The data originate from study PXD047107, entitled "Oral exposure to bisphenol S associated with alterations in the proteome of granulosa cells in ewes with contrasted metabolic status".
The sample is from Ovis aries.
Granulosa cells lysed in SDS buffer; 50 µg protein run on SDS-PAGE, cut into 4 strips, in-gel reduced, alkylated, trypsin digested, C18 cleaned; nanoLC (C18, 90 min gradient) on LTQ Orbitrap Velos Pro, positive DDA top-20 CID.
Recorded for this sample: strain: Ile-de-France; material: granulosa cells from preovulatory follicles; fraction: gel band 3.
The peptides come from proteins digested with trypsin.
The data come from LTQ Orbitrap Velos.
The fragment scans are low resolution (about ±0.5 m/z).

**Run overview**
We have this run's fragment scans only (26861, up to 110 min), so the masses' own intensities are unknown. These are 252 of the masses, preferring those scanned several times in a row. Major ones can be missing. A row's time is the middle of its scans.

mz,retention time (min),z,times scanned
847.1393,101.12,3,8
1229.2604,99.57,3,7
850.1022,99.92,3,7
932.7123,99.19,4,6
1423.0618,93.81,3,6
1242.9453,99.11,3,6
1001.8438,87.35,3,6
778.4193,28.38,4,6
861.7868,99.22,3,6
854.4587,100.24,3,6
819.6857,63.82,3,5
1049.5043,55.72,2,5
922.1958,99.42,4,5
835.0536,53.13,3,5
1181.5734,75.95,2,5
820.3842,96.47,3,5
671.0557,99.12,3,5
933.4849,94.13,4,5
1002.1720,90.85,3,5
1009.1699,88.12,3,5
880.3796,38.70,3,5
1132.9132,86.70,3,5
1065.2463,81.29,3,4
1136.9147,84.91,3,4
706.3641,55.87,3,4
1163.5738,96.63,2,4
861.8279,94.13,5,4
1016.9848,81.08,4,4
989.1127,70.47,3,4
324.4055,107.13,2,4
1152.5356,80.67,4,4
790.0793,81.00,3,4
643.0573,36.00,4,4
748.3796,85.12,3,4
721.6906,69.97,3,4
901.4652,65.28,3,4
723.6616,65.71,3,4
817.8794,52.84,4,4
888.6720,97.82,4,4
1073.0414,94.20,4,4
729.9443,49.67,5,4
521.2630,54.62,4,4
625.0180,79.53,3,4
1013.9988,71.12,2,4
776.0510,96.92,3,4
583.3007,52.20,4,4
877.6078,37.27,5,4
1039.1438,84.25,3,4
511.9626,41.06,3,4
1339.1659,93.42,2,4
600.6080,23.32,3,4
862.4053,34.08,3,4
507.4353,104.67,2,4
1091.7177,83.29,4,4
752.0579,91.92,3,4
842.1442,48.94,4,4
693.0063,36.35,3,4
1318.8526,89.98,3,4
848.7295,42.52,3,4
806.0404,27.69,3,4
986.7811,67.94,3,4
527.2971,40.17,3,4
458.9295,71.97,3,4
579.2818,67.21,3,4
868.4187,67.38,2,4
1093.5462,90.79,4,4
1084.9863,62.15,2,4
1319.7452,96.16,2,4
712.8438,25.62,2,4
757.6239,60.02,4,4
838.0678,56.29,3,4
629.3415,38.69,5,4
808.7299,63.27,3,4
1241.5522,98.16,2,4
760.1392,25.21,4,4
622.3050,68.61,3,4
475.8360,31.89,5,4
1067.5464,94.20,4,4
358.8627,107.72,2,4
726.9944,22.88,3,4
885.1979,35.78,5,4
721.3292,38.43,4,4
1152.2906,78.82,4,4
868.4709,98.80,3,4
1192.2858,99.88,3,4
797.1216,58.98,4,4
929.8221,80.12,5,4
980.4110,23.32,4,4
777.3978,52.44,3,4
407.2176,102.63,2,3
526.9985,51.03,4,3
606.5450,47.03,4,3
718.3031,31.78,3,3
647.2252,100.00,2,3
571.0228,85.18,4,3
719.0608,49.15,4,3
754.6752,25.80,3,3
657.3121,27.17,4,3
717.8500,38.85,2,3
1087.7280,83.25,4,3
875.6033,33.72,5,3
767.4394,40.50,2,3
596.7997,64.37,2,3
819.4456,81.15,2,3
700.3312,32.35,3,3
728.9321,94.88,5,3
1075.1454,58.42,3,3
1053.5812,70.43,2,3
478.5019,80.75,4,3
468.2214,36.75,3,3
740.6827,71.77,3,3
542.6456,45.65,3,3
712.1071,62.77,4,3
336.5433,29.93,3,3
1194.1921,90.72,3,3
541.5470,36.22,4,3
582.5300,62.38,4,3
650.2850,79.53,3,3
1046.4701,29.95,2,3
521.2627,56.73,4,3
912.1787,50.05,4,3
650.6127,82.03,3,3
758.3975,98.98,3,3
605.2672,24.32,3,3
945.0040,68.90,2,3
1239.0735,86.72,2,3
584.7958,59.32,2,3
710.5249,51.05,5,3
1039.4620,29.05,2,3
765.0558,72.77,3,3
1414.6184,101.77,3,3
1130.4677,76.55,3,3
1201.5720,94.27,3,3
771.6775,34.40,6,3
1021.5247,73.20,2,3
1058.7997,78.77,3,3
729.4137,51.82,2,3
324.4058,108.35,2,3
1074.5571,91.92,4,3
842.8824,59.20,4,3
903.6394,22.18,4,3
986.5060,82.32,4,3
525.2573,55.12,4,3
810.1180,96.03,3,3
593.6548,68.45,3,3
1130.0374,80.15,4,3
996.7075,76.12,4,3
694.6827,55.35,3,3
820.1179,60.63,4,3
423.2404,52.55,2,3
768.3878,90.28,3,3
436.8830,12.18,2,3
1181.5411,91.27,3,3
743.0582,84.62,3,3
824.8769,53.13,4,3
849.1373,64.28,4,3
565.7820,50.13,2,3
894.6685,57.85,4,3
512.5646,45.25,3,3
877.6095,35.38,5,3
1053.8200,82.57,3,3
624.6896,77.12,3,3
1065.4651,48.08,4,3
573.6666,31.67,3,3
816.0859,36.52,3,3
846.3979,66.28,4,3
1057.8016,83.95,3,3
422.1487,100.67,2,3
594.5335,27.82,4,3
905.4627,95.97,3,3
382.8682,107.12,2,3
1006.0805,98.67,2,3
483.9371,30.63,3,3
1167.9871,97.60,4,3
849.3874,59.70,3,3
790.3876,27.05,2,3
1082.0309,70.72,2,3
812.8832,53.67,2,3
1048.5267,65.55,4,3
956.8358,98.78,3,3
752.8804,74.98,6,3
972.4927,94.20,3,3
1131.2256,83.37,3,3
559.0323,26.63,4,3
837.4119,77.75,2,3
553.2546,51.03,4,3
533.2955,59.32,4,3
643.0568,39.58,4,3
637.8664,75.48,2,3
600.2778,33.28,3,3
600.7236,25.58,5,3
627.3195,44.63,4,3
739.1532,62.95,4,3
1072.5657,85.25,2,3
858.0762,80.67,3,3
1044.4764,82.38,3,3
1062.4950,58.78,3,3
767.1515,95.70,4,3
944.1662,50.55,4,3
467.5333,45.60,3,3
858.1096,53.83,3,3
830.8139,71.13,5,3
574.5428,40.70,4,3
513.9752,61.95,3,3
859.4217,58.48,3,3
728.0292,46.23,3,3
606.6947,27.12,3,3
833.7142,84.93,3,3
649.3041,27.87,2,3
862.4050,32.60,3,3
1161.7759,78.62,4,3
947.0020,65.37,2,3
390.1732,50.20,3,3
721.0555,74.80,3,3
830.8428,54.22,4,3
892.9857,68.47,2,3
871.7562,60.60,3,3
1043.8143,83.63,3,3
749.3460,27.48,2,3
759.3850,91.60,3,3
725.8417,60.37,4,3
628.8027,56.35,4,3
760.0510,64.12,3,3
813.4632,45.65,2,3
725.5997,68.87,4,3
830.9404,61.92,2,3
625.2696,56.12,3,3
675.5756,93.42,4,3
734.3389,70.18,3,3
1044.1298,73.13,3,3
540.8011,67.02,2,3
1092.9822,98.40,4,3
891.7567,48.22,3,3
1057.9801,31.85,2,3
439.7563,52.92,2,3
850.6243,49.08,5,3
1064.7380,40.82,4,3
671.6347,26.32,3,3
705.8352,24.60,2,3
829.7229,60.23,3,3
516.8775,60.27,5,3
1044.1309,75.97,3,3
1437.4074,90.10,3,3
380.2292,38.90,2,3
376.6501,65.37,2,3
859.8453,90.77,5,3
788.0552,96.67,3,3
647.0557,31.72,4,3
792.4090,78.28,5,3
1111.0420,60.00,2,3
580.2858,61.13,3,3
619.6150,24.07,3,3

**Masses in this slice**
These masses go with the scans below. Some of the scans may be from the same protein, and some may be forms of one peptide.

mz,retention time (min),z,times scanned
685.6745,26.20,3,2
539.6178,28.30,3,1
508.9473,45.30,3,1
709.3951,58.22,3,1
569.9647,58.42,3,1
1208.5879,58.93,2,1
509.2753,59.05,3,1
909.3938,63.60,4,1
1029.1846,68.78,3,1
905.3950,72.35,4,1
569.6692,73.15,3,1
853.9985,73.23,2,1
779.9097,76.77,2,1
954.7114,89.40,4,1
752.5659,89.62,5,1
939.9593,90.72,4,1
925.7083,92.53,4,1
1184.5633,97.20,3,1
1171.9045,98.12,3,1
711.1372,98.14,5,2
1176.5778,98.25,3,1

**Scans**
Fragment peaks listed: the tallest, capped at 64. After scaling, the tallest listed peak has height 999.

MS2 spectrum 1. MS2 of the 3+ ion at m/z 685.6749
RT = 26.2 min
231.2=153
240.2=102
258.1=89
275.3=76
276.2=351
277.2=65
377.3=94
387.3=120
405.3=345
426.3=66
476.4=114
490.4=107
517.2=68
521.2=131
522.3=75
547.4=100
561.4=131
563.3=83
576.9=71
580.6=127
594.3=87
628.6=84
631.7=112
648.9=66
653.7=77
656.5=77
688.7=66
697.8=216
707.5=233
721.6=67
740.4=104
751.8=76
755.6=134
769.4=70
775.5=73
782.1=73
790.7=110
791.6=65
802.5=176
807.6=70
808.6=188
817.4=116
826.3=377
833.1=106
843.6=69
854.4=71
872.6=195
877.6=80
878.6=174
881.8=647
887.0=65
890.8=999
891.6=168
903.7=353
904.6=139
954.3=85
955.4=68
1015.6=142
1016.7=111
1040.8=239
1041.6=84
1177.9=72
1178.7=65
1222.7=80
Fragment assignments: 377.3 (y3) | 490.4 (y4) | 561.4 (y5) | 802.5 (y7) | 903.7 (y8) | 1040.8 (y9) | 521.2 (y9 2+) | 1177.9 (y10) | 697.8 (y12 2+) | 790.7 (y14 2+) | 826.3 (y15 2+) | 405.3 (b3) | 476.4 (b4) | 547.4 (b5) | 878.6 (b8) | 1015.6 (b9) | 576.9 (b10 2+) | 580.6 (y10-H2O 2+) | 688.7 (y12-H2O 2+) | 387.3 (b3-H2O) | 258.1 (b2-H2O or y2-H2O) | 276.2 (y2 or b2) | 594.3 (y16 3+ or b16 3+) | 881.8 (b16-H2O 2+ or y16-H2O 2+) | 890.8 (y16 2+ or b16 2+) | 904.6 (y8 M+1) | 1016.7 (b9 M+1) | 1178.7 (y10 M+1)
Suggested sequence: FKEAADSEHHTLQALTEK (confidence 99%)
Source protein: Cytoskeleton-associated protein 4 (JEQ12_014754, A0A836AKH0)

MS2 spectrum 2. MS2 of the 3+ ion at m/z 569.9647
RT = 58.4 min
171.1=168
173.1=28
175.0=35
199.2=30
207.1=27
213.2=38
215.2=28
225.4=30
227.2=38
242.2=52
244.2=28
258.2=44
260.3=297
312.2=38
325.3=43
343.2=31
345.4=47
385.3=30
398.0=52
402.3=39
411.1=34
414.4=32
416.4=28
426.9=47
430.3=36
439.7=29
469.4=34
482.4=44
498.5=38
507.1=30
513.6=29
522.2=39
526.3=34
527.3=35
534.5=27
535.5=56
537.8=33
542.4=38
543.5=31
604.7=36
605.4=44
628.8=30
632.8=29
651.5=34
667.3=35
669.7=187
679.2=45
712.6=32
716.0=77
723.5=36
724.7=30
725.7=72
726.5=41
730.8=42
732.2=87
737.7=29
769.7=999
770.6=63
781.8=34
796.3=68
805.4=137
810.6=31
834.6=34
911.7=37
Fragment assignments: 260.3 (y2) | 669.7 (y11 2+) | 769.7 (y13 2+) | 805.4 (y14 2+) | 171.1 (b2) | 258.2 (b3)
Suggested sequence: VASLEDLEGYKQDLK (confidence 99%)
Source protein: Cytoskeleton-associated protein 4 (JEQ12_014754, A0A836AKH0)

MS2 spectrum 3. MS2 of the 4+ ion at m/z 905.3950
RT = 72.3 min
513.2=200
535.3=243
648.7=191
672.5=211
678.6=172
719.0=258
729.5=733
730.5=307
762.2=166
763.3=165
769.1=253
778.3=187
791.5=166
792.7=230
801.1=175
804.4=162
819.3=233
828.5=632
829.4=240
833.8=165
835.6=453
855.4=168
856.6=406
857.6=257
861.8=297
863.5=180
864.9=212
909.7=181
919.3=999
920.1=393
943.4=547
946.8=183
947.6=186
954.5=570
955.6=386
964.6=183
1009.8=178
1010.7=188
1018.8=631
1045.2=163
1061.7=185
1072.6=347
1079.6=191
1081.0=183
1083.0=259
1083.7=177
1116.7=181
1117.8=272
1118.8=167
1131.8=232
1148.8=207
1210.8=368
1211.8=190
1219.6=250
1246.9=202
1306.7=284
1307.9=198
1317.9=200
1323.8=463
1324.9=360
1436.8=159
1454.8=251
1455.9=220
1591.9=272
Fragment assignments: 535.3 (y5) | 672.5 (y6) | 729.5 (y7) | 828.5 (y8) | 943.4 (y9) | 1072.6 (y10) | 1219.6 (y11) | 1306.7 (y12) | 769.1 (y14 2+) | 919.3 (y18 2+) | 954.5 (y19 2+) | 1018.8 (y20 2+) | 1083.0 (y21 2+) | 1210.8 (b11) | 1323.8 (b12) | 1454.8 (b13) | 792.7 (b14 2+) | 856.6 (b15 2+) | 964.6 (b9-H2O) | 1436.8 (b13-H2O or b27-H2O 2+) | 730.5 (y7 M+1) | 829.4 (y8 M+1) | 1211.8 (b11 M+1) | 1307.9 (y12 M+1) | 1324.9 (b12 M+1) | 1455.9 (b13 M+1)
Suggested sequence: FLDEHPGGEEVLMEQAGGDATESFEDVGHSSDAR (confidence 99%)
Source protein: Uncharacterized protein (LOC101121621, A0AC11DU49)

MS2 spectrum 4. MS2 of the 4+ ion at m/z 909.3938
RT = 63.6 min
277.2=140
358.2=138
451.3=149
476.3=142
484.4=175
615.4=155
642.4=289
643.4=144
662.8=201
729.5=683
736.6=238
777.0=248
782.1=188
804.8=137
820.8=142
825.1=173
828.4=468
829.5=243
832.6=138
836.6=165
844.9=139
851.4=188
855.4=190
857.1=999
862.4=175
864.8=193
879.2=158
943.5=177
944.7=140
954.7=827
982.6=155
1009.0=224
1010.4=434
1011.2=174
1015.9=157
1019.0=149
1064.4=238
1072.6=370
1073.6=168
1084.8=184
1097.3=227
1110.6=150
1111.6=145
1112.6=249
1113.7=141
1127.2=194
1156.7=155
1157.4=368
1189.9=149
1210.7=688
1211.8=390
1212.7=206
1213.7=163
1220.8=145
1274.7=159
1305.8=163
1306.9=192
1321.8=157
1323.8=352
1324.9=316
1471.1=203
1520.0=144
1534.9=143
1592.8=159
Compared with scan 3, this peptide measures about 16.00 Da heavier. Recurring here: scan 3's b11, b12, y7, y8, y9, y10, y12 and y19 2+. Moved by the same mass, divided by the ion's charge: that scan's b15 2+ to 864.8.
Fragment assignments: 729.5 (y7) | 828.4 (y8) | 943.5 (y9) | 1072.6 (y10) | 1306.9 (y12) | 804.8 (y15 2+) | 954.7 (y19 2+) | 642.4 (b5) | 982.6 (b9) | 1210.7 (b11) | 1323.8 (b12) | 864.8 (b15 2+) | 358.2 (b3-H2O) | 1305.8 (b12-H2O) | 643.4 (b5 M+1) | 829.5 (y8 M+1) | 1073.6 (y10 M+1) | 1211.8 (b11 M+1) | 1324.9 (b12 M+1)
Suggested sequence: FLDEHPGGEEVLM[Oxidation]EQAGGDATESFEDVGHSSDAR (confidence 90%)
Source protein: Uncharacterized protein (LOC101121621, A0AC11DU49)

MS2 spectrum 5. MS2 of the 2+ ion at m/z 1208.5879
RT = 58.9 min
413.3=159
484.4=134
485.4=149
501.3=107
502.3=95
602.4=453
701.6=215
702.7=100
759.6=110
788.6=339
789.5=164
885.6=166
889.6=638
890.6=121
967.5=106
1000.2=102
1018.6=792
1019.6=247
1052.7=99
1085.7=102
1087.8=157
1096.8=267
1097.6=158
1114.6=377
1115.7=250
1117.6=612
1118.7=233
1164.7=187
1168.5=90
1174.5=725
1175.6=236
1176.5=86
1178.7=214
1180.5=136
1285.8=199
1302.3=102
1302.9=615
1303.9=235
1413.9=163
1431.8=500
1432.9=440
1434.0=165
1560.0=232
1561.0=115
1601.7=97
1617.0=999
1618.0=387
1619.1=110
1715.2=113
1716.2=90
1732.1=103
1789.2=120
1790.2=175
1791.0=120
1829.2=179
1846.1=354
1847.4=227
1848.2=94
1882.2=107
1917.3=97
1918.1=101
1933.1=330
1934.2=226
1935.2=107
Fragment assignments: 501.3 (y3) | 602.4 (y4) | 701.6 (y5) | 788.6 (y6) | 889.6 (y7) | 1018.6 (y8) | 1117.6 (y9) | 1174.5 (y10) | 1302.9 (y11) | 1431.8 (y12) | 1560.0 (y13) | 1617.0 (y14) | 1732.1 (y15) | 1789.2 (y16) | 1846.1 (y17) | 1933.1 (y18) | 413.3 (b4) | 484.4 (b5) | 1114.6 (b12) | 1285.8 (y11-NH3) | 1413.9 (y12-H2O) | 1096.8 (b12-H2O) | 702.7 (y5 M+1) | 789.5 (y6 M+1) | 890.6 (y7 M+1) | 1019.6 (y8 M+1) | 1115.7 (b12 M+1) | 1118.7 (y9 M+1) | 1175.6 (y10 M+1) | 1303.9 (y11 M+1) | 1432.9 (y12 M+1) | 1561.0 (y13 M+1) | 1618.0 (y14 M+1) | 1934.2 (y18 M+1)
Suggested sequence: [Acetyl]-ATVVASGGDGKEQGVETSVTYYR (confidence 99%)
Source protein: Uncharacterized protein (LOC101121621, A0AC11DU49)

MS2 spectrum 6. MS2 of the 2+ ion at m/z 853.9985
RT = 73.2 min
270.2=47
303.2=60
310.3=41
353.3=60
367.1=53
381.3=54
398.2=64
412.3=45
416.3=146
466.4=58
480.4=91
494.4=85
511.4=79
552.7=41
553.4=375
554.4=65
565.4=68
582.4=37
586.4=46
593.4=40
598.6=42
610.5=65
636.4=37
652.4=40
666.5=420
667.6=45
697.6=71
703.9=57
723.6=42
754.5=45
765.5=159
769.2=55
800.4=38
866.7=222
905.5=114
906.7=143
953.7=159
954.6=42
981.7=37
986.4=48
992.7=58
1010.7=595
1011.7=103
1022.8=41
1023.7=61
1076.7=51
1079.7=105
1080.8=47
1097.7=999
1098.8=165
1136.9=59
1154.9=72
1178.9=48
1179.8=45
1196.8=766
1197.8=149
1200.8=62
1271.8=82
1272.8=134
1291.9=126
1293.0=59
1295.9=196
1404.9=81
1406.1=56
Fragment assignments: 303.2 (y2) | 416.3 (y3) | 553.4 (y4) | 666.5 (y5) | 765.5 (y6) | 866.7 (y7) | 953.7 (y8) | 1010.7 (y9) | 1097.7 (y10) | 1196.8 (y11) | 1295.9 (y12) | 769.2 (y14 2+) | 412.3 (b4) | 511.4 (b5) | 610.5 (b6) | 697.6 (b7) | 754.5 (b8) | 1154.9 (b12) | 1291.9 (b13) | 1404.9 (b14) | 992.7 (y9-H2O) | 1079.7 (y10-H2O) | 1178.9 (y11-H2O) | 494.4 (b5-NH3) | 1023.7 (b11-H2O) | 1136.9 (b12-H2O) | 554.4 (y4 M+1) | 667.6 (y5 M+1) | 954.6 (y8 M+1) | 1011.7 (y9 M+1) | 1098.8 (y10 M+1) | 1197.8 (y11 M+1) | 1293.0 (b13 M+1) | 1406.1 (b14 M+1)
Suggested sequence: GLLQVVSGSTVLHLQR (confidence 99%)
Source protein: Complement C1q A chain (C1QA, A0AC11BXU1)

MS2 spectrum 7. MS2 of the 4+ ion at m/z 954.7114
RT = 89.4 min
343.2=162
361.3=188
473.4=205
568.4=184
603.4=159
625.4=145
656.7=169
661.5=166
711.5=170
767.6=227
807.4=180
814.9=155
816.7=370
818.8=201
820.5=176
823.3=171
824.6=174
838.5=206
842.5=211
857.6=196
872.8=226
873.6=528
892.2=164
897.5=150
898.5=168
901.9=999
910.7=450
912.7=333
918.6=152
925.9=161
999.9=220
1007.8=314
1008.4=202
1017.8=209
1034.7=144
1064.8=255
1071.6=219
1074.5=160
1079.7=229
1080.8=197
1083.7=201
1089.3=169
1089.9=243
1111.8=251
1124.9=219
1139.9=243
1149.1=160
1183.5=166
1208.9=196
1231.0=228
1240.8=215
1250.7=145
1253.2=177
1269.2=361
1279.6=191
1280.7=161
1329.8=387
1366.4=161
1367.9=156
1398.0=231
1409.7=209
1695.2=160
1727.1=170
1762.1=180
Fragment assignments: 568.4 (y4) | 912.7 (y7) | 1139.9 (y9) | 1240.8 (y10) | 816.7 (y13 2+) | 1089.3 (y18 2+) | 1124.9 (y19 2+) | 1269.2 (y21 2+) | 767.6 (b7) | 838.5 (b8) | 1079.7 (b10) | 1008.4 (b18 2+) | 1762.1 (y31-H2O 2+) | 603.4 (b6-NH3) | 820.5 (b8-H2O or b15 2+) | 901.9 (b16 2+ or y15 2+) | 1007.8 (y17 2+ or y8-H2O) | 1080.8 (b10 M+1)
Suggested sequence: FQSSAVM[Oxidation]ALQEAC[Carbamidomethyl]EAYLVGLFEDTNLC[Carbamidomethyl]AIHAK[Carbamidomethyl]R (confidence 40%); alternatively FQSSAVM[Oxidation]ALQEAC[Carbamidomethyl]EAYLVGLFEDTNLC[Carbamidomethyl]AIH[Carbamidomethyl]AKR (confidence 25%)
The site of the modification is ambiguous.
Source protein: a variant or close relative of Histone H2A (JEQ12_000787, A0A836D6V4), if the peptide is right

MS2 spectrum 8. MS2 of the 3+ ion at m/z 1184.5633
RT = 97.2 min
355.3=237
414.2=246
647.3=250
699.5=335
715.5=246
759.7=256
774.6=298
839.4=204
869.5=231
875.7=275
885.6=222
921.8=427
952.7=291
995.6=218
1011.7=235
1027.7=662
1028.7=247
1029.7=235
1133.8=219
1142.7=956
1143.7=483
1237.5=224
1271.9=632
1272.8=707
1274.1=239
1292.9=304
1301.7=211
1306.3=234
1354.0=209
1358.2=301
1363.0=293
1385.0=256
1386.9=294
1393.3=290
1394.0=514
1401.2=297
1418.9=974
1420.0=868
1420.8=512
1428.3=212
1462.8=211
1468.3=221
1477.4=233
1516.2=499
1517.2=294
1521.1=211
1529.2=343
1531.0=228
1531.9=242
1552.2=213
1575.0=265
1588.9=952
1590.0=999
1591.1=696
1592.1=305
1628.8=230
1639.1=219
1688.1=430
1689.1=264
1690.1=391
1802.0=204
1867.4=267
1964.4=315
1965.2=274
Fragment assignments: 355.3 (y3) | 699.5 (y6) | 1027.7 (y9) | 1142.7 (y10) | 1271.9 (y11) | 1418.9 (y12) | 1531.9 (y13) | 1688.1 (y15) | 1237.5 (y22 2+) | 1393.3 (y25 2+) | 1516.2 (y27 2+) | 1552.2 (y28 2+) | 1639.1 (y30 2+) | 759.7 (b14 2+) | 1588.9 (y14 or b15) | 1964.4 (y17 or b18) | 1028.7 (y9 M+1) | 1143.7 (y10 M+1) | 1420.0 (y12 M+1) | 1689.1 (y15 M+1)
Suggested sequence: FQSSAVM[Oxidation]ALQEASEAYLVGLFEDTNLC[Carbamidomethyl]AIHAK with a sodium ion in place of a proton (+21.982 Da) (unlocalised) (confidence 90%)
Source protein: Histone H2A (JEQ12_000787, A0A836D6V4)

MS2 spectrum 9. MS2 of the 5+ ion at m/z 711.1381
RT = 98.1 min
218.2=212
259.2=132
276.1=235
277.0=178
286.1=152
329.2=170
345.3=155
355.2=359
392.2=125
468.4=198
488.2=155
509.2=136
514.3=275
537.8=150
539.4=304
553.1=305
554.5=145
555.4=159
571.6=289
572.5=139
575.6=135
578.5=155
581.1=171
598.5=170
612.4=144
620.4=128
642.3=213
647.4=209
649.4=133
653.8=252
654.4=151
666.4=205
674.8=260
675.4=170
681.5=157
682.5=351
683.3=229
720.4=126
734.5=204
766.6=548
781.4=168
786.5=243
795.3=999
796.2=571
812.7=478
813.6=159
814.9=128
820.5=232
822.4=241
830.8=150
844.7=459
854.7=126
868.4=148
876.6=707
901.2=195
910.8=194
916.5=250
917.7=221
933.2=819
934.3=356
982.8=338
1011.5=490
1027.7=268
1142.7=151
The same neutral mass as scan 8, in a different charge state. A modification may sit on another residue here, which would move the fragments between the two sites. The peaks in common include that scan's y3, y9 and y10.
Fragment assignments: 218.2 (y2) | 355.2 (y3) | 468.4 (y4) | 539.4 (y5) | 812.7 (y7) | 1027.7 (y9) | 514.3 (y9 2+) | 1142.7 (y10) | 766.6 (y13 2+) | 844.7 (y15 2+) | 901.2 (y16 2+) | 276.1 (b2) | 620.4 (b6) | 822.4 (b8) | 876.6 (b16 2+) | 933.2 (b17 2+) | 681.5 (y6-H2O) | 259.2 (b2-NH3) | 345.3 (b3-H2O) | 982.8 (y17 2+ or b18 2+) | 813.6 (y7 M+1)
Suggested sequence: FQSSAVMALQEASEAYLVGLFEDTNLC[Carbamidomethyl]AIHAK and a potassium ion in place of a proton (+37.956 Da), position not fixed by the fragments (confidence 90%)
Source protein: Histone H2A (JEQ12_000787, A0A836D6V4)

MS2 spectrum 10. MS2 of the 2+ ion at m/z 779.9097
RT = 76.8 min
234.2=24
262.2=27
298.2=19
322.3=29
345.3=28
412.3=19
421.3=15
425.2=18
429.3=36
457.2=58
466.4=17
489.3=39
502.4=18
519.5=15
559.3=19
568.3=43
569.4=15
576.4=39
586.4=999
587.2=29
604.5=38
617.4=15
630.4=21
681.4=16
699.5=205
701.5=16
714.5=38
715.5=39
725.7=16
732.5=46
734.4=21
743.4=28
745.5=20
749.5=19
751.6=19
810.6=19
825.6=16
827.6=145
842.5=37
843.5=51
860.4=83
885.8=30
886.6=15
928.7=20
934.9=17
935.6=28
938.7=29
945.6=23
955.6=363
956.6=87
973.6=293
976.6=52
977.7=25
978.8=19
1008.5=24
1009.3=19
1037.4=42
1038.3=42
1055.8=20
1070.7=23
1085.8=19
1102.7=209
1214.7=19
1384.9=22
Fragment assignments: 860.4 (y6) | 973.6 (y7) | 1102.7 (y8) | 586.4 (b5) | 699.5 (b6) | 842.5 (y6-H2O) | 843.5 (y6-NH3) | 955.6 (y7-H2O) | 568.3 (b5-H2O) | 681.4 (b6-H2O) | 429.3 (a4) | 569.4 (b5-H2O M+1) | 587.2 (b5 M+1)
Suggested sequence: TLELELLEWQER (confidence 35%)

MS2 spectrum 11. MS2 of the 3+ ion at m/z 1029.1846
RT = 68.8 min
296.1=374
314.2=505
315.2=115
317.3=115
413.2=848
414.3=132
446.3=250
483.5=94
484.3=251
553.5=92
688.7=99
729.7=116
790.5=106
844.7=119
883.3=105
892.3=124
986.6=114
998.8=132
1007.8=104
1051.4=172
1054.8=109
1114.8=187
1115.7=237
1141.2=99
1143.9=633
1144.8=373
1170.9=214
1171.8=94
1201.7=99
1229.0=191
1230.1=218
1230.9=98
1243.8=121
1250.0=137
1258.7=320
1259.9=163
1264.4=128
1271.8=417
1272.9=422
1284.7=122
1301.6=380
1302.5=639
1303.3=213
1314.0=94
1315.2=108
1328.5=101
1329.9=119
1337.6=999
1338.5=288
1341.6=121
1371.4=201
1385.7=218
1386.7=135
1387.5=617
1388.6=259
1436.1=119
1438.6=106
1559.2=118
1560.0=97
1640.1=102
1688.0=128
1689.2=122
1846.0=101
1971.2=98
Compared with scan 5, the neutral mass is about 669.37 Da heavier. The peaks in common include that scan's b4, b5 and b12. Shifted by that mass: that scan's y3 to 1170.9 (y9 here), y4 to 1271.8 (y10 here), y8 to 1688.0 (y14 here).
Fragment assignments: 317.3 (y3) | 446.3 (y4) | 688.7 (y6) | 1007.8 (y8) | 1170.9 (y9) | 1271.8 (y10) | 729.7 (y12 2+) | 1688.0 (y14) | 986.6 (y17 2+) | 1051.4 (y18 2+) | 1143.9 (y20 2+) | 1301.6 (y24 2+) | 1337.6 (y25 2+) | 1436.1 (y27 2+) | 314.2 (b3) | 413.2 (b4) | 484.3 (b5) | 1114.8 (b12) | 296.1 (b3-H2O) | 844.7 (y14 2+ or y7) | 414.3 (b4 M+1) | 1171.8 (y9 M+1) | 1689.2 (y14 M+1)
Suggested sequence: [Acetyl]-ATVVASGGDGKEQGVETSVTYYRLEEVAK (confidence 99%)
Source protein: Uncharacterized protein (LOC101121621, A0AC11DU49)

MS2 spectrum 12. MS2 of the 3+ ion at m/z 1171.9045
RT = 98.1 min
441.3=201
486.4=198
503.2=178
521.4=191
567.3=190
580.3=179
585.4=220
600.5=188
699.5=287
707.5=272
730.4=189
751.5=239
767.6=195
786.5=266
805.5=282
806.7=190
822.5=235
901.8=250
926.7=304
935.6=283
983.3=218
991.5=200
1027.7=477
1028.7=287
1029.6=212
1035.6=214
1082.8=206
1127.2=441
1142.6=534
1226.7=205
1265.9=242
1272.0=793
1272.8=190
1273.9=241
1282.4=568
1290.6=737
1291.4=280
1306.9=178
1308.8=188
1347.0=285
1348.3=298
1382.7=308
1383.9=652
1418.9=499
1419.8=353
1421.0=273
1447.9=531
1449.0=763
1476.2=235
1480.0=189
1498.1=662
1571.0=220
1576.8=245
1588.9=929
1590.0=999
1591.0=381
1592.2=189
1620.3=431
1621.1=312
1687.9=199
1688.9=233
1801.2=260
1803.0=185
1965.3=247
Compared with scan 9, this peptide measures about 37.96 Da lighter. Shared peaks include scan 9's b8, y9 and y10.
Fragment assignments: 699.5 (y6) | 926.7 (y8) | 1027.7 (y9) | 1142.6 (y10) | 1272.0 (y11) | 1418.9 (y12) | 1588.9 (y14) | 1687.9 (y15) | 1801.2 (y16) | 1082.8 (y19 2+) | 1290.6 (y23 2+) | 1347.0 (y24 2+) | 1447.9 (y26 2+) | 1576.8 (y29 2+) | 1620.3 (y30 2+) | 751.5 (b7) | 822.5 (b8) | 935.6 (b9) | 1571.0 (y14-H2O) | 805.5 (b8-NH3) | 521.4 (b5 or y5-H2O) | 1028.7 (y9 M+1) | 1272.8 (y11 M+1) | 1419.8 (y12 M+1) | 1590.0 (y14 M+1) | 1688.9 (y15 M+1)
Suggested sequence: FQSSAVMALQEASEAYLVGLFEDTNLC[Carbamidomethyl]AIHAK (confidence 99%)
Source protein: Histone H2A (JEQ12_000787, A0A836D6V4)

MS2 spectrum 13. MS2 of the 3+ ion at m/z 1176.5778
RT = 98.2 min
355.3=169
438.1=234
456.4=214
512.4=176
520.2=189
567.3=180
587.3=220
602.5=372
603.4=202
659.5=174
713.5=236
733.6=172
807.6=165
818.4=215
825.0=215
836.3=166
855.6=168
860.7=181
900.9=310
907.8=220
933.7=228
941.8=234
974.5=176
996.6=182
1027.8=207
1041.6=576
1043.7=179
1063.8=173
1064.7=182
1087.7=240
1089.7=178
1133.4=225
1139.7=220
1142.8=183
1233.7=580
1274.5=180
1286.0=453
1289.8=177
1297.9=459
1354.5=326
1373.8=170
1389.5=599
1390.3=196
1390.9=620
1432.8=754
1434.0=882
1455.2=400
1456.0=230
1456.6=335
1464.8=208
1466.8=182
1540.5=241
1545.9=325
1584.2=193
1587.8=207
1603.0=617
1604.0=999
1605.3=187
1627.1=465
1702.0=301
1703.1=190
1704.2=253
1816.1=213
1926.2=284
Fragment assignments: 355.3 (y3) | 1027.8 (y9) | 1142.8 (y10) | 1286.0 (y11) | 1432.8 (y12) | 1545.9 (y13) | 1603.0 (y14) | 1702.0 (y15) | 1089.7 (y19 2+) | 1133.4 (y20 2+) | 1389.5 (y25 2+) | 1455.2 (y26 2+) | 1627.1 (y30 2+) | 1063.8 (b10) | 1926.2 (b18) | 602.5 (b6-H2O) | 1703.1 (y15 M+1)
Suggested sequence: FQSSAVMALQEASEAYLVGLFE[Methyl]DTNLC[Carbamidomethyl]AIHAK (confidence 20%); alternatively FQSSAVMALQEASEAYLVGLFED[Methyl]TNLC[Carbamidomethyl]AIHAK (confidence 10%)
The site of the modification is ambiguous.
Source protein: Histone H2A (JEQ12_000787, A0A836D6V4), if the peptide is right

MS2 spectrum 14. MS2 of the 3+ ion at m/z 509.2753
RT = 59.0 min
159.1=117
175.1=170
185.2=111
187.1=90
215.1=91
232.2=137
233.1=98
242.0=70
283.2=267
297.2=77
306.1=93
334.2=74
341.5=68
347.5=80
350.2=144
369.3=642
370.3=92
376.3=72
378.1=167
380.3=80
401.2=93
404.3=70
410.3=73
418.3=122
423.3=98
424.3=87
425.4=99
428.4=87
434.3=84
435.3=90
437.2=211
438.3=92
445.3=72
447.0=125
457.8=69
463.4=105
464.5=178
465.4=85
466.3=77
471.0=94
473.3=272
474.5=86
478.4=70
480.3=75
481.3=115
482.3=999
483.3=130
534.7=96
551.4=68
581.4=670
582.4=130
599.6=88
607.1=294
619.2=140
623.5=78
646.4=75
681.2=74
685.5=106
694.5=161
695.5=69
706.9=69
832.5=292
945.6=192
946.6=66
Fragment assignments: 232.2 (y2) | 369.3 (y3) | 482.3 (y4) | 581.4 (y5) | 694.5 (y6) | 619.2 (y10 2+) | 418.3 (b4) | 646.4 (b6) | 832.5 (b7) | 945.6 (b8) | 473.3 (b8 2+) | 215.1 (y2-NH3) | 401.2 (b4-NH3) | 175.1 (y1 or a2) | 185.2 (b2-H2O or y3 2+) | 159.1 (imm. W) | 370.3 (y3 M+1) | 483.3 (y4 M+1) | 582.4 (y5 M+1) | 695.5 (y6 M+1) | 946.6 (b8 M+1)
Suggested sequence: N[Deamidated]SSKDIWLVIHGR (confidence 90%)
Source protein: Uncharacterized protein (LOC101121621, A0AC11DU49)

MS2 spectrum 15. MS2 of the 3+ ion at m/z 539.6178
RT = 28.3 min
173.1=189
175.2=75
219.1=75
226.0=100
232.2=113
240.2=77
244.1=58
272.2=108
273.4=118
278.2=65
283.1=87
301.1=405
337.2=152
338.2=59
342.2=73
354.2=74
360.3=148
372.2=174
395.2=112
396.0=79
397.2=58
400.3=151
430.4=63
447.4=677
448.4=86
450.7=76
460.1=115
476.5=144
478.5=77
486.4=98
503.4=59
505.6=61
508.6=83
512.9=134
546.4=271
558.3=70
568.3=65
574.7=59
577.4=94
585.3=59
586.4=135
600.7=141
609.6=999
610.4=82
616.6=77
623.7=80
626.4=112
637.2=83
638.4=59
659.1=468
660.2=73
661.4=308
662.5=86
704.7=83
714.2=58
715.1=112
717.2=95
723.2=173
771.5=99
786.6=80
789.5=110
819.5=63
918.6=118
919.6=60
Fragment assignments: 175.2 (y1) | 232.2 (y2) | 360.3 (y3) | 447.4 (y4) | 546.4 (y5) | 661.4 (y6) | 789.5 (y7) | 395.2 (y7 2+) | 918.6 (y8) | 460.1 (y8 2+) | 609.6 (y10 2+) | 659.1 (y11 2+) | 723.2 (y12 2+) | 173.1 (b2) | 301.1 (b3) | 400.3 (b4) | 586.4 (b5) | 342.2 (y3-H2O) | 430.4 (y4-NH3) | 283.1 (b3-H2O) | 568.3 (b5-H2O) | 558.3 (a5) | 771.5 (y7-H2O or y13-H2O 2+) | 448.4 (y4 M+1) | 662.5 (y6 M+1) | 919.6 (y8 M+1)
Suggested sequence: GDQVWIEKDVSKGR (confidence 99%)
Source protein: Complement C1q A chain (C1QA, A0AC11BXU1)

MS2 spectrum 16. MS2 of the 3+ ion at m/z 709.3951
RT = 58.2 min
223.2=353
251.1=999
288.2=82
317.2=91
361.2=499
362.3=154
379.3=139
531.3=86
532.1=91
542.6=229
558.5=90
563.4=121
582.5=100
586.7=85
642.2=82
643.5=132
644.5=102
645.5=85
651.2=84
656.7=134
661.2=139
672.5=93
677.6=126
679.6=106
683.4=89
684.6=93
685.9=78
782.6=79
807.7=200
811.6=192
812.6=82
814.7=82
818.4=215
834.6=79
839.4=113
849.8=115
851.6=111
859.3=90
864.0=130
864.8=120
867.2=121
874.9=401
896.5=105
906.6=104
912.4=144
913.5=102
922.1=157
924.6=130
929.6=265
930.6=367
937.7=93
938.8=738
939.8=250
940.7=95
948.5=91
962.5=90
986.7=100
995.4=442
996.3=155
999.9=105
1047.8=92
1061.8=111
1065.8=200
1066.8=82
Fragment assignments: 317.2 (y3) | 558.5 (y5) | 672.5 (y6) | 1065.8 (y9) | 782.6 (y13 2+) | 874.9 (y15 2+) | 938.8 (y16 2+) | 995.4 (y17 2+) | 251.1 (b2) | 379.3 (b3) | 563.4 (b5) | 1061.8 (b9) | 531.3 (b9 2+) | 361.2 (b3-H2O) | 223.2 (a2) | 896.5 (y8-H2O or b15-H2O 2+) | 929.6 (b8-NH3 or y16-H2O 2+) | 362.3 (b3-H2O M+1) | 1066.8 (y9 M+1)
Suggested sequence: HLQLAIRNDEELNKLLGK plus a sodium ion in place of a proton (+21.982 Da), site not determined (confidence 90%)
Source protein: Histone H2A (JEQ12_000787, A0A836D6V4)

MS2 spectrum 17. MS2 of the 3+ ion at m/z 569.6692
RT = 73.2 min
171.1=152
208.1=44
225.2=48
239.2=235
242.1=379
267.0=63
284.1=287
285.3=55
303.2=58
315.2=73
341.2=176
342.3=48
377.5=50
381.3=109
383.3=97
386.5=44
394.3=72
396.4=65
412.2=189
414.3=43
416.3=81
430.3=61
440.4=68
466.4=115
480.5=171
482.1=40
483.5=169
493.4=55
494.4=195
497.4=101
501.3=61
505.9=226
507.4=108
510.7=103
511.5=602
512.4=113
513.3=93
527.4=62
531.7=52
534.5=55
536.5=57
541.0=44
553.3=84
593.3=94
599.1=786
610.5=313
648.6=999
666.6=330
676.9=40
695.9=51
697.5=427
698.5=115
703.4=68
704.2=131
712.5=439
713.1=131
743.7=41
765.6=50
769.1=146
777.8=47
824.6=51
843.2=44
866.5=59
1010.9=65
The same neutral mass as scan 6, at another charge and at about the same time. Shared peaks include scan 6's b7, y2, y3, y4, y5, y6, y7 and y14 2+.
Fragment assignments: 303.2 (y2) | 416.3 (y3) | 553.3 (y4) | 666.6 (y5) | 765.6 (y6) | 383.3 (y6 2+) | 866.5 (y7) | 505.9 (y9 2+) | 599.1 (y11 2+) | 648.6 (y12 2+) | 712.5 (y13 2+) | 769.1 (y14 2+) | 171.1 (b2) | 284.1 (b3) | 412.2 (b4) | 511.5 (b5) | 610.5 (b6) | 697.5 (b7) | 394.3 (b4-H2O) | 493.4 (b5-H2O) | 494.4 (b5-NH3) | 593.3 (b6-NH3) | 483.5 (a5) | 512.4 (b5 M+1) | 698.5 (b7 M+1)
Suggested sequence: GLLQVVSGSTVLHLQR (confidence 99%)
Source protein: Complement C1q A chain (C1QA, A0AC11BXU1)

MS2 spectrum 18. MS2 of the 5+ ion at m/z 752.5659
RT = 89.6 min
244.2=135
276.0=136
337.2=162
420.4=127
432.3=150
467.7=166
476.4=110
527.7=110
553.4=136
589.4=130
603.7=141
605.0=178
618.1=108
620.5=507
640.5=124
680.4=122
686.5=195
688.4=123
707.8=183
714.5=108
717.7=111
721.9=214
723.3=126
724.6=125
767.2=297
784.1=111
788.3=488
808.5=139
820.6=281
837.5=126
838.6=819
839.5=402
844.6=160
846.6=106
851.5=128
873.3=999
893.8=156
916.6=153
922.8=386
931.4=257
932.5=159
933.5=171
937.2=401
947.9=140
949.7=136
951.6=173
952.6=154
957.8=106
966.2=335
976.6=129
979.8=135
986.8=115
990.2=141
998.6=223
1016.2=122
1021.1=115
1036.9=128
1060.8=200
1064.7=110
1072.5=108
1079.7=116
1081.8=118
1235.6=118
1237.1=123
Fragment assignments: 788.3 (y13 2+) | 844.6 (y14 2+) | 873.3 (y15 2+) | 922.8 (y16 2+) | 1060.8 (y18 2+) | 707.8 (y18 3+) | 851.5 (y22 3+) | 937.2 (y24 3+) | 998.6 (y26 3+) | 620.5 (b6) | 838.6 (b8) | 951.6 (b9) | 1079.7 (b10) | 1036.9 (b19 2+) | 837.5 (y7-H2O) | 1064.7 (y9-H2O) | 432.3 (b4-H2O) | 839.5 (b8 M+1)
Suggested sequence: FQSSAVM[Oxidation]ALQEAC[Carbamidomethyl]EAYLVGLFEDTNLC[Carbamidomethyl]AIHAKR (confidence 90%)
Source protein: a variant or close relative of Histone H2A (JEQ12_000787, A0A836D6V4)

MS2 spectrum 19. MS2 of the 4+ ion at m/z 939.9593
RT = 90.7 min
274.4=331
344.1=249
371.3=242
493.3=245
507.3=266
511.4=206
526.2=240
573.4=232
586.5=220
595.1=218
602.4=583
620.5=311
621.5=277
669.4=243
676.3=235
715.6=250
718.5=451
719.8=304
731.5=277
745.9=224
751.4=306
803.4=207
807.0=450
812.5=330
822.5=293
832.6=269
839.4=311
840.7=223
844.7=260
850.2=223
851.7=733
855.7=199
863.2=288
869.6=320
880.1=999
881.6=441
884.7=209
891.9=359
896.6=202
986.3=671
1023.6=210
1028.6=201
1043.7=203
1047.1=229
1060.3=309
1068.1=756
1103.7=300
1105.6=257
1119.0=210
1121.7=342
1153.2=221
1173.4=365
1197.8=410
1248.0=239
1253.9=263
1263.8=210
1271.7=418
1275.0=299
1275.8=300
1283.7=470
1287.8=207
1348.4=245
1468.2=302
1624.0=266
Fragment assignments: 511.4 (y4) | 869.6 (y7) | 1197.8 (y10) | 880.1 (y15 2+) | 986.3 (y17 2+) | 1068.1 (y18 2+) | 1248.0 (y21 2+) | 832.6 (y21 3+) | 1468.2 (y25 2+) | 620.5 (b6) | 751.4 (b7) | 822.5 (b8) | 1263.8 (b12) | 1028.6 (b19 2+) | 602.4 (b6-H2O) | 1271.7 (b23-H2O 2+) | 493.3 (a5 or y4-H2O) | 851.7 (y14 2+ or y7-H2O) | 1624.0 (b29 2+ or b15)
Suggested sequence: FQSSAVMALQEAC[Carbamidomethyl]EAYLVGLFEDTNLC[Propionamide]AIHAKR (confidence 35%)
Source protein: a variant or close relative of Histone H2A (JEQ12_000787, A0A836D6V4), if the peptide is right

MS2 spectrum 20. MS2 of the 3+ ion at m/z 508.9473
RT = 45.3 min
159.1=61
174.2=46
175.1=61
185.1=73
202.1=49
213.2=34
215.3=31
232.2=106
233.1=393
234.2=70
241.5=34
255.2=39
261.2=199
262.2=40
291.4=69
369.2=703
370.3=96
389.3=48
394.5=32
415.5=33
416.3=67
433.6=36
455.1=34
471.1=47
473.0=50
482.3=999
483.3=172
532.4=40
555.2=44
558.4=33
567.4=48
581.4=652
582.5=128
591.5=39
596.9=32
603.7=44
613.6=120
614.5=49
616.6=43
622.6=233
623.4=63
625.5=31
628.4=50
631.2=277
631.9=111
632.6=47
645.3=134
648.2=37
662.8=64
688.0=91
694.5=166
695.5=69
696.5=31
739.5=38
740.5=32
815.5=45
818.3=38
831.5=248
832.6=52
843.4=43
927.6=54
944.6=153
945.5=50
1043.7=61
Compared with scan 14, the neutral mass is about 0.98 Da lighter. The peaks in common include scan 14's b8 2+, y2, y3, y4, y5 and y6.
Fragment assignments: 175.1 (y1) | 232.2 (y2) | 369.2 (y3) | 482.3 (y4) | 581.4 (y5) | 694.5 (y6) | 202.1 (b2) | 532.4 (b5) | 645.3 (b6) | 831.5 (b7) | 416.3 (b7 2+) | 944.6 (b8) | 473.0 (b8 2+) | 1043.7 (b9) | 628.4 (b6-NH3) | 174.2 (a2) | 261.2 (a3) | 159.1 (imm. W) | 370.3 (y3 M+1) | 483.3 (y4 M+1) | 582.5 (y5 M+1) | 695.5 (y6 M+1) | 832.6 (b7 M+1) | 945.5 (b8 M+1)
Suggested sequence: NSSKDIWLVIHGR (confidence 99%)
Source protein: Uncharacterized protein (LOC101121621, A0AC11DU49)

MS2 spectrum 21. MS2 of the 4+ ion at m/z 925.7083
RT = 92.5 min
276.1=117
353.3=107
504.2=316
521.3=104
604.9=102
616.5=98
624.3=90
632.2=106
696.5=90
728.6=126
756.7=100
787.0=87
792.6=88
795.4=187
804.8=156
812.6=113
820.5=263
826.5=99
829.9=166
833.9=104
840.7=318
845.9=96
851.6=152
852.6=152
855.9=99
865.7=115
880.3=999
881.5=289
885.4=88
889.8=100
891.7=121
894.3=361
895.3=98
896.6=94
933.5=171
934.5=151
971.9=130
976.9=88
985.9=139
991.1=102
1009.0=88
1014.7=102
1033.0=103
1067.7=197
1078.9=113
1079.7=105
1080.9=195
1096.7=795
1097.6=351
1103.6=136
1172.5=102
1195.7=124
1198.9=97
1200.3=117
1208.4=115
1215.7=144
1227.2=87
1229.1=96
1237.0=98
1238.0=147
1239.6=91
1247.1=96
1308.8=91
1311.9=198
Fragment assignments: no ion series assigned
Suggested sequence: unidentified

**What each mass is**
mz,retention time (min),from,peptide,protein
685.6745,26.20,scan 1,FKEAADSEHHTLQALTEK,Cytoskeleton-associated protein 4 (A0A836AKH0)
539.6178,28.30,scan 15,GDQVWIEKDVSKGR,C1QA
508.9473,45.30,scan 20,NSSKDIWLVIHGR,Uncharacterized protein (A0AC11DU49)
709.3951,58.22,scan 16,HLQLAIRNDEELNKLLGK + a sodium ion in place of a proton (+21.982 Da) (site open),Histone H2A (A0A836D6V4)
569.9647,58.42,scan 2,VASLEDLEGYKQDLK,Cytoskeleton-associated protein 4 (A0A836AKH0)
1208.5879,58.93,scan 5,[Acetyl]-ATVVASGGDGKEQGVETSVTYYR,Uncharacterized protein (A0AC11DU49)
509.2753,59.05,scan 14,N[Deamidated]SSKDIWLVIHGR,Uncharacterized protein (A0AC11DU49)
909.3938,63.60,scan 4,FLDEHPGGEEVLM[Oxidation]EQAGGDATESFEDVGHSSDAR,Uncharacterized protein (A0AC11DU49)
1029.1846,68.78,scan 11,[Acetyl]-ATVVASGGDGKEQGVETSVTYYRLEEVAK,Uncharacterized protein (A0AC11DU49)
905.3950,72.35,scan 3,FLDEHPGGEEVLMEQAGGDATESFEDVGHSSDAR,Uncharacterized protein (A0AC11DU49)
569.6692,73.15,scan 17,GLLQVVSGSTVLHLQR,C1QA
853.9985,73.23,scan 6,GLLQVVSGSTVLHLQR,C1QA
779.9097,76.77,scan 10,TLELELLEWQER (only a guess),-
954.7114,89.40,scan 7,FQSSAVM[Oxidation]ALQEAC[Carbamidomethyl]EAYLVGLFEDTNLC[Carbamidomethyl]AIHAK[Carbamidomethyl]R (only a guess),"a variant or close relative of Histone H2A (A0A836D6V4), if the peptide is right"
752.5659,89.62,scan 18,FQSSAVM[Oxidation]ALQEAC[Carbamidomethyl]EAYLVGLFEDTNLC[Carbamidomethyl]AIHAKR,a variant or close relative of Histone H2A (A0A836D6V4)
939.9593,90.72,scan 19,FQSSAVMALQEAC[Carbamidomethyl]EAYLVGLFEDTNLC[Propionamide]AIHAKR (only a guess),"a variant or close relative of Histone H2A (A0A836D6V4), if the peptide is right"
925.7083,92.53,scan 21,unassigned,-
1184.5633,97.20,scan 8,FQSSAVM[Oxidation]ALQEASEAYLVGLFEDTNLC[Carbamidomethyl]AIHAK + a sodium ion in place of a proton (+21.982 Da) (site open),Histone H2A (A0A836D6V4)
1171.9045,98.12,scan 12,FQSSAVMALQEASEAYLVGLFEDTNLC[Carbamidomethyl]AIHAK,Histone H2A (A0A836D6V4)
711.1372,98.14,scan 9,"FQSSAVMALQEASEAYLVGLFEDTNLC[Carbamidomethyl]AIHAK, carrying a potassium ion in place of a proton (+37.956 Da) at an undetermined site",Histone H2A (A0A836D6V4)
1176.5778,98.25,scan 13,FQSSAVMALQEASEAYLVGLFE[Methyl]DTNLC[Carbamidomethyl]AIHAK (only a guess),"Histone H2A (A0A836D6V4), if the peptide is right"

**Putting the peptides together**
- Scans 1 and 2: 2 peptides of Cytoskeleton-associated protein 4 (JEQ12_014754, A0A836AKH0). These scans cover residues 267-281 and 332-349 of its 593 residues.
- Scans 3, 4, 5, 11, 14 and 20: 4 peptides of Uncharacterized protein (LOC101121621, A0AC11DU49). These scans cover residues 2-30, 32-44 and 51-84 of its 217 residues.
- Scans 6, 15 and 17: 2 peptides of Complement C1q A chain (C1QA, A0AC11BXU1). These scans cover residues 264-293 of its 313 residues.
- Scans 8, 9, 12, 16 and 18: 3 peptides of Histone H2A (JEQ12_000787, A0A836D6V4) or of its close relatives. Scans 7, 13 and 19 may belong here too.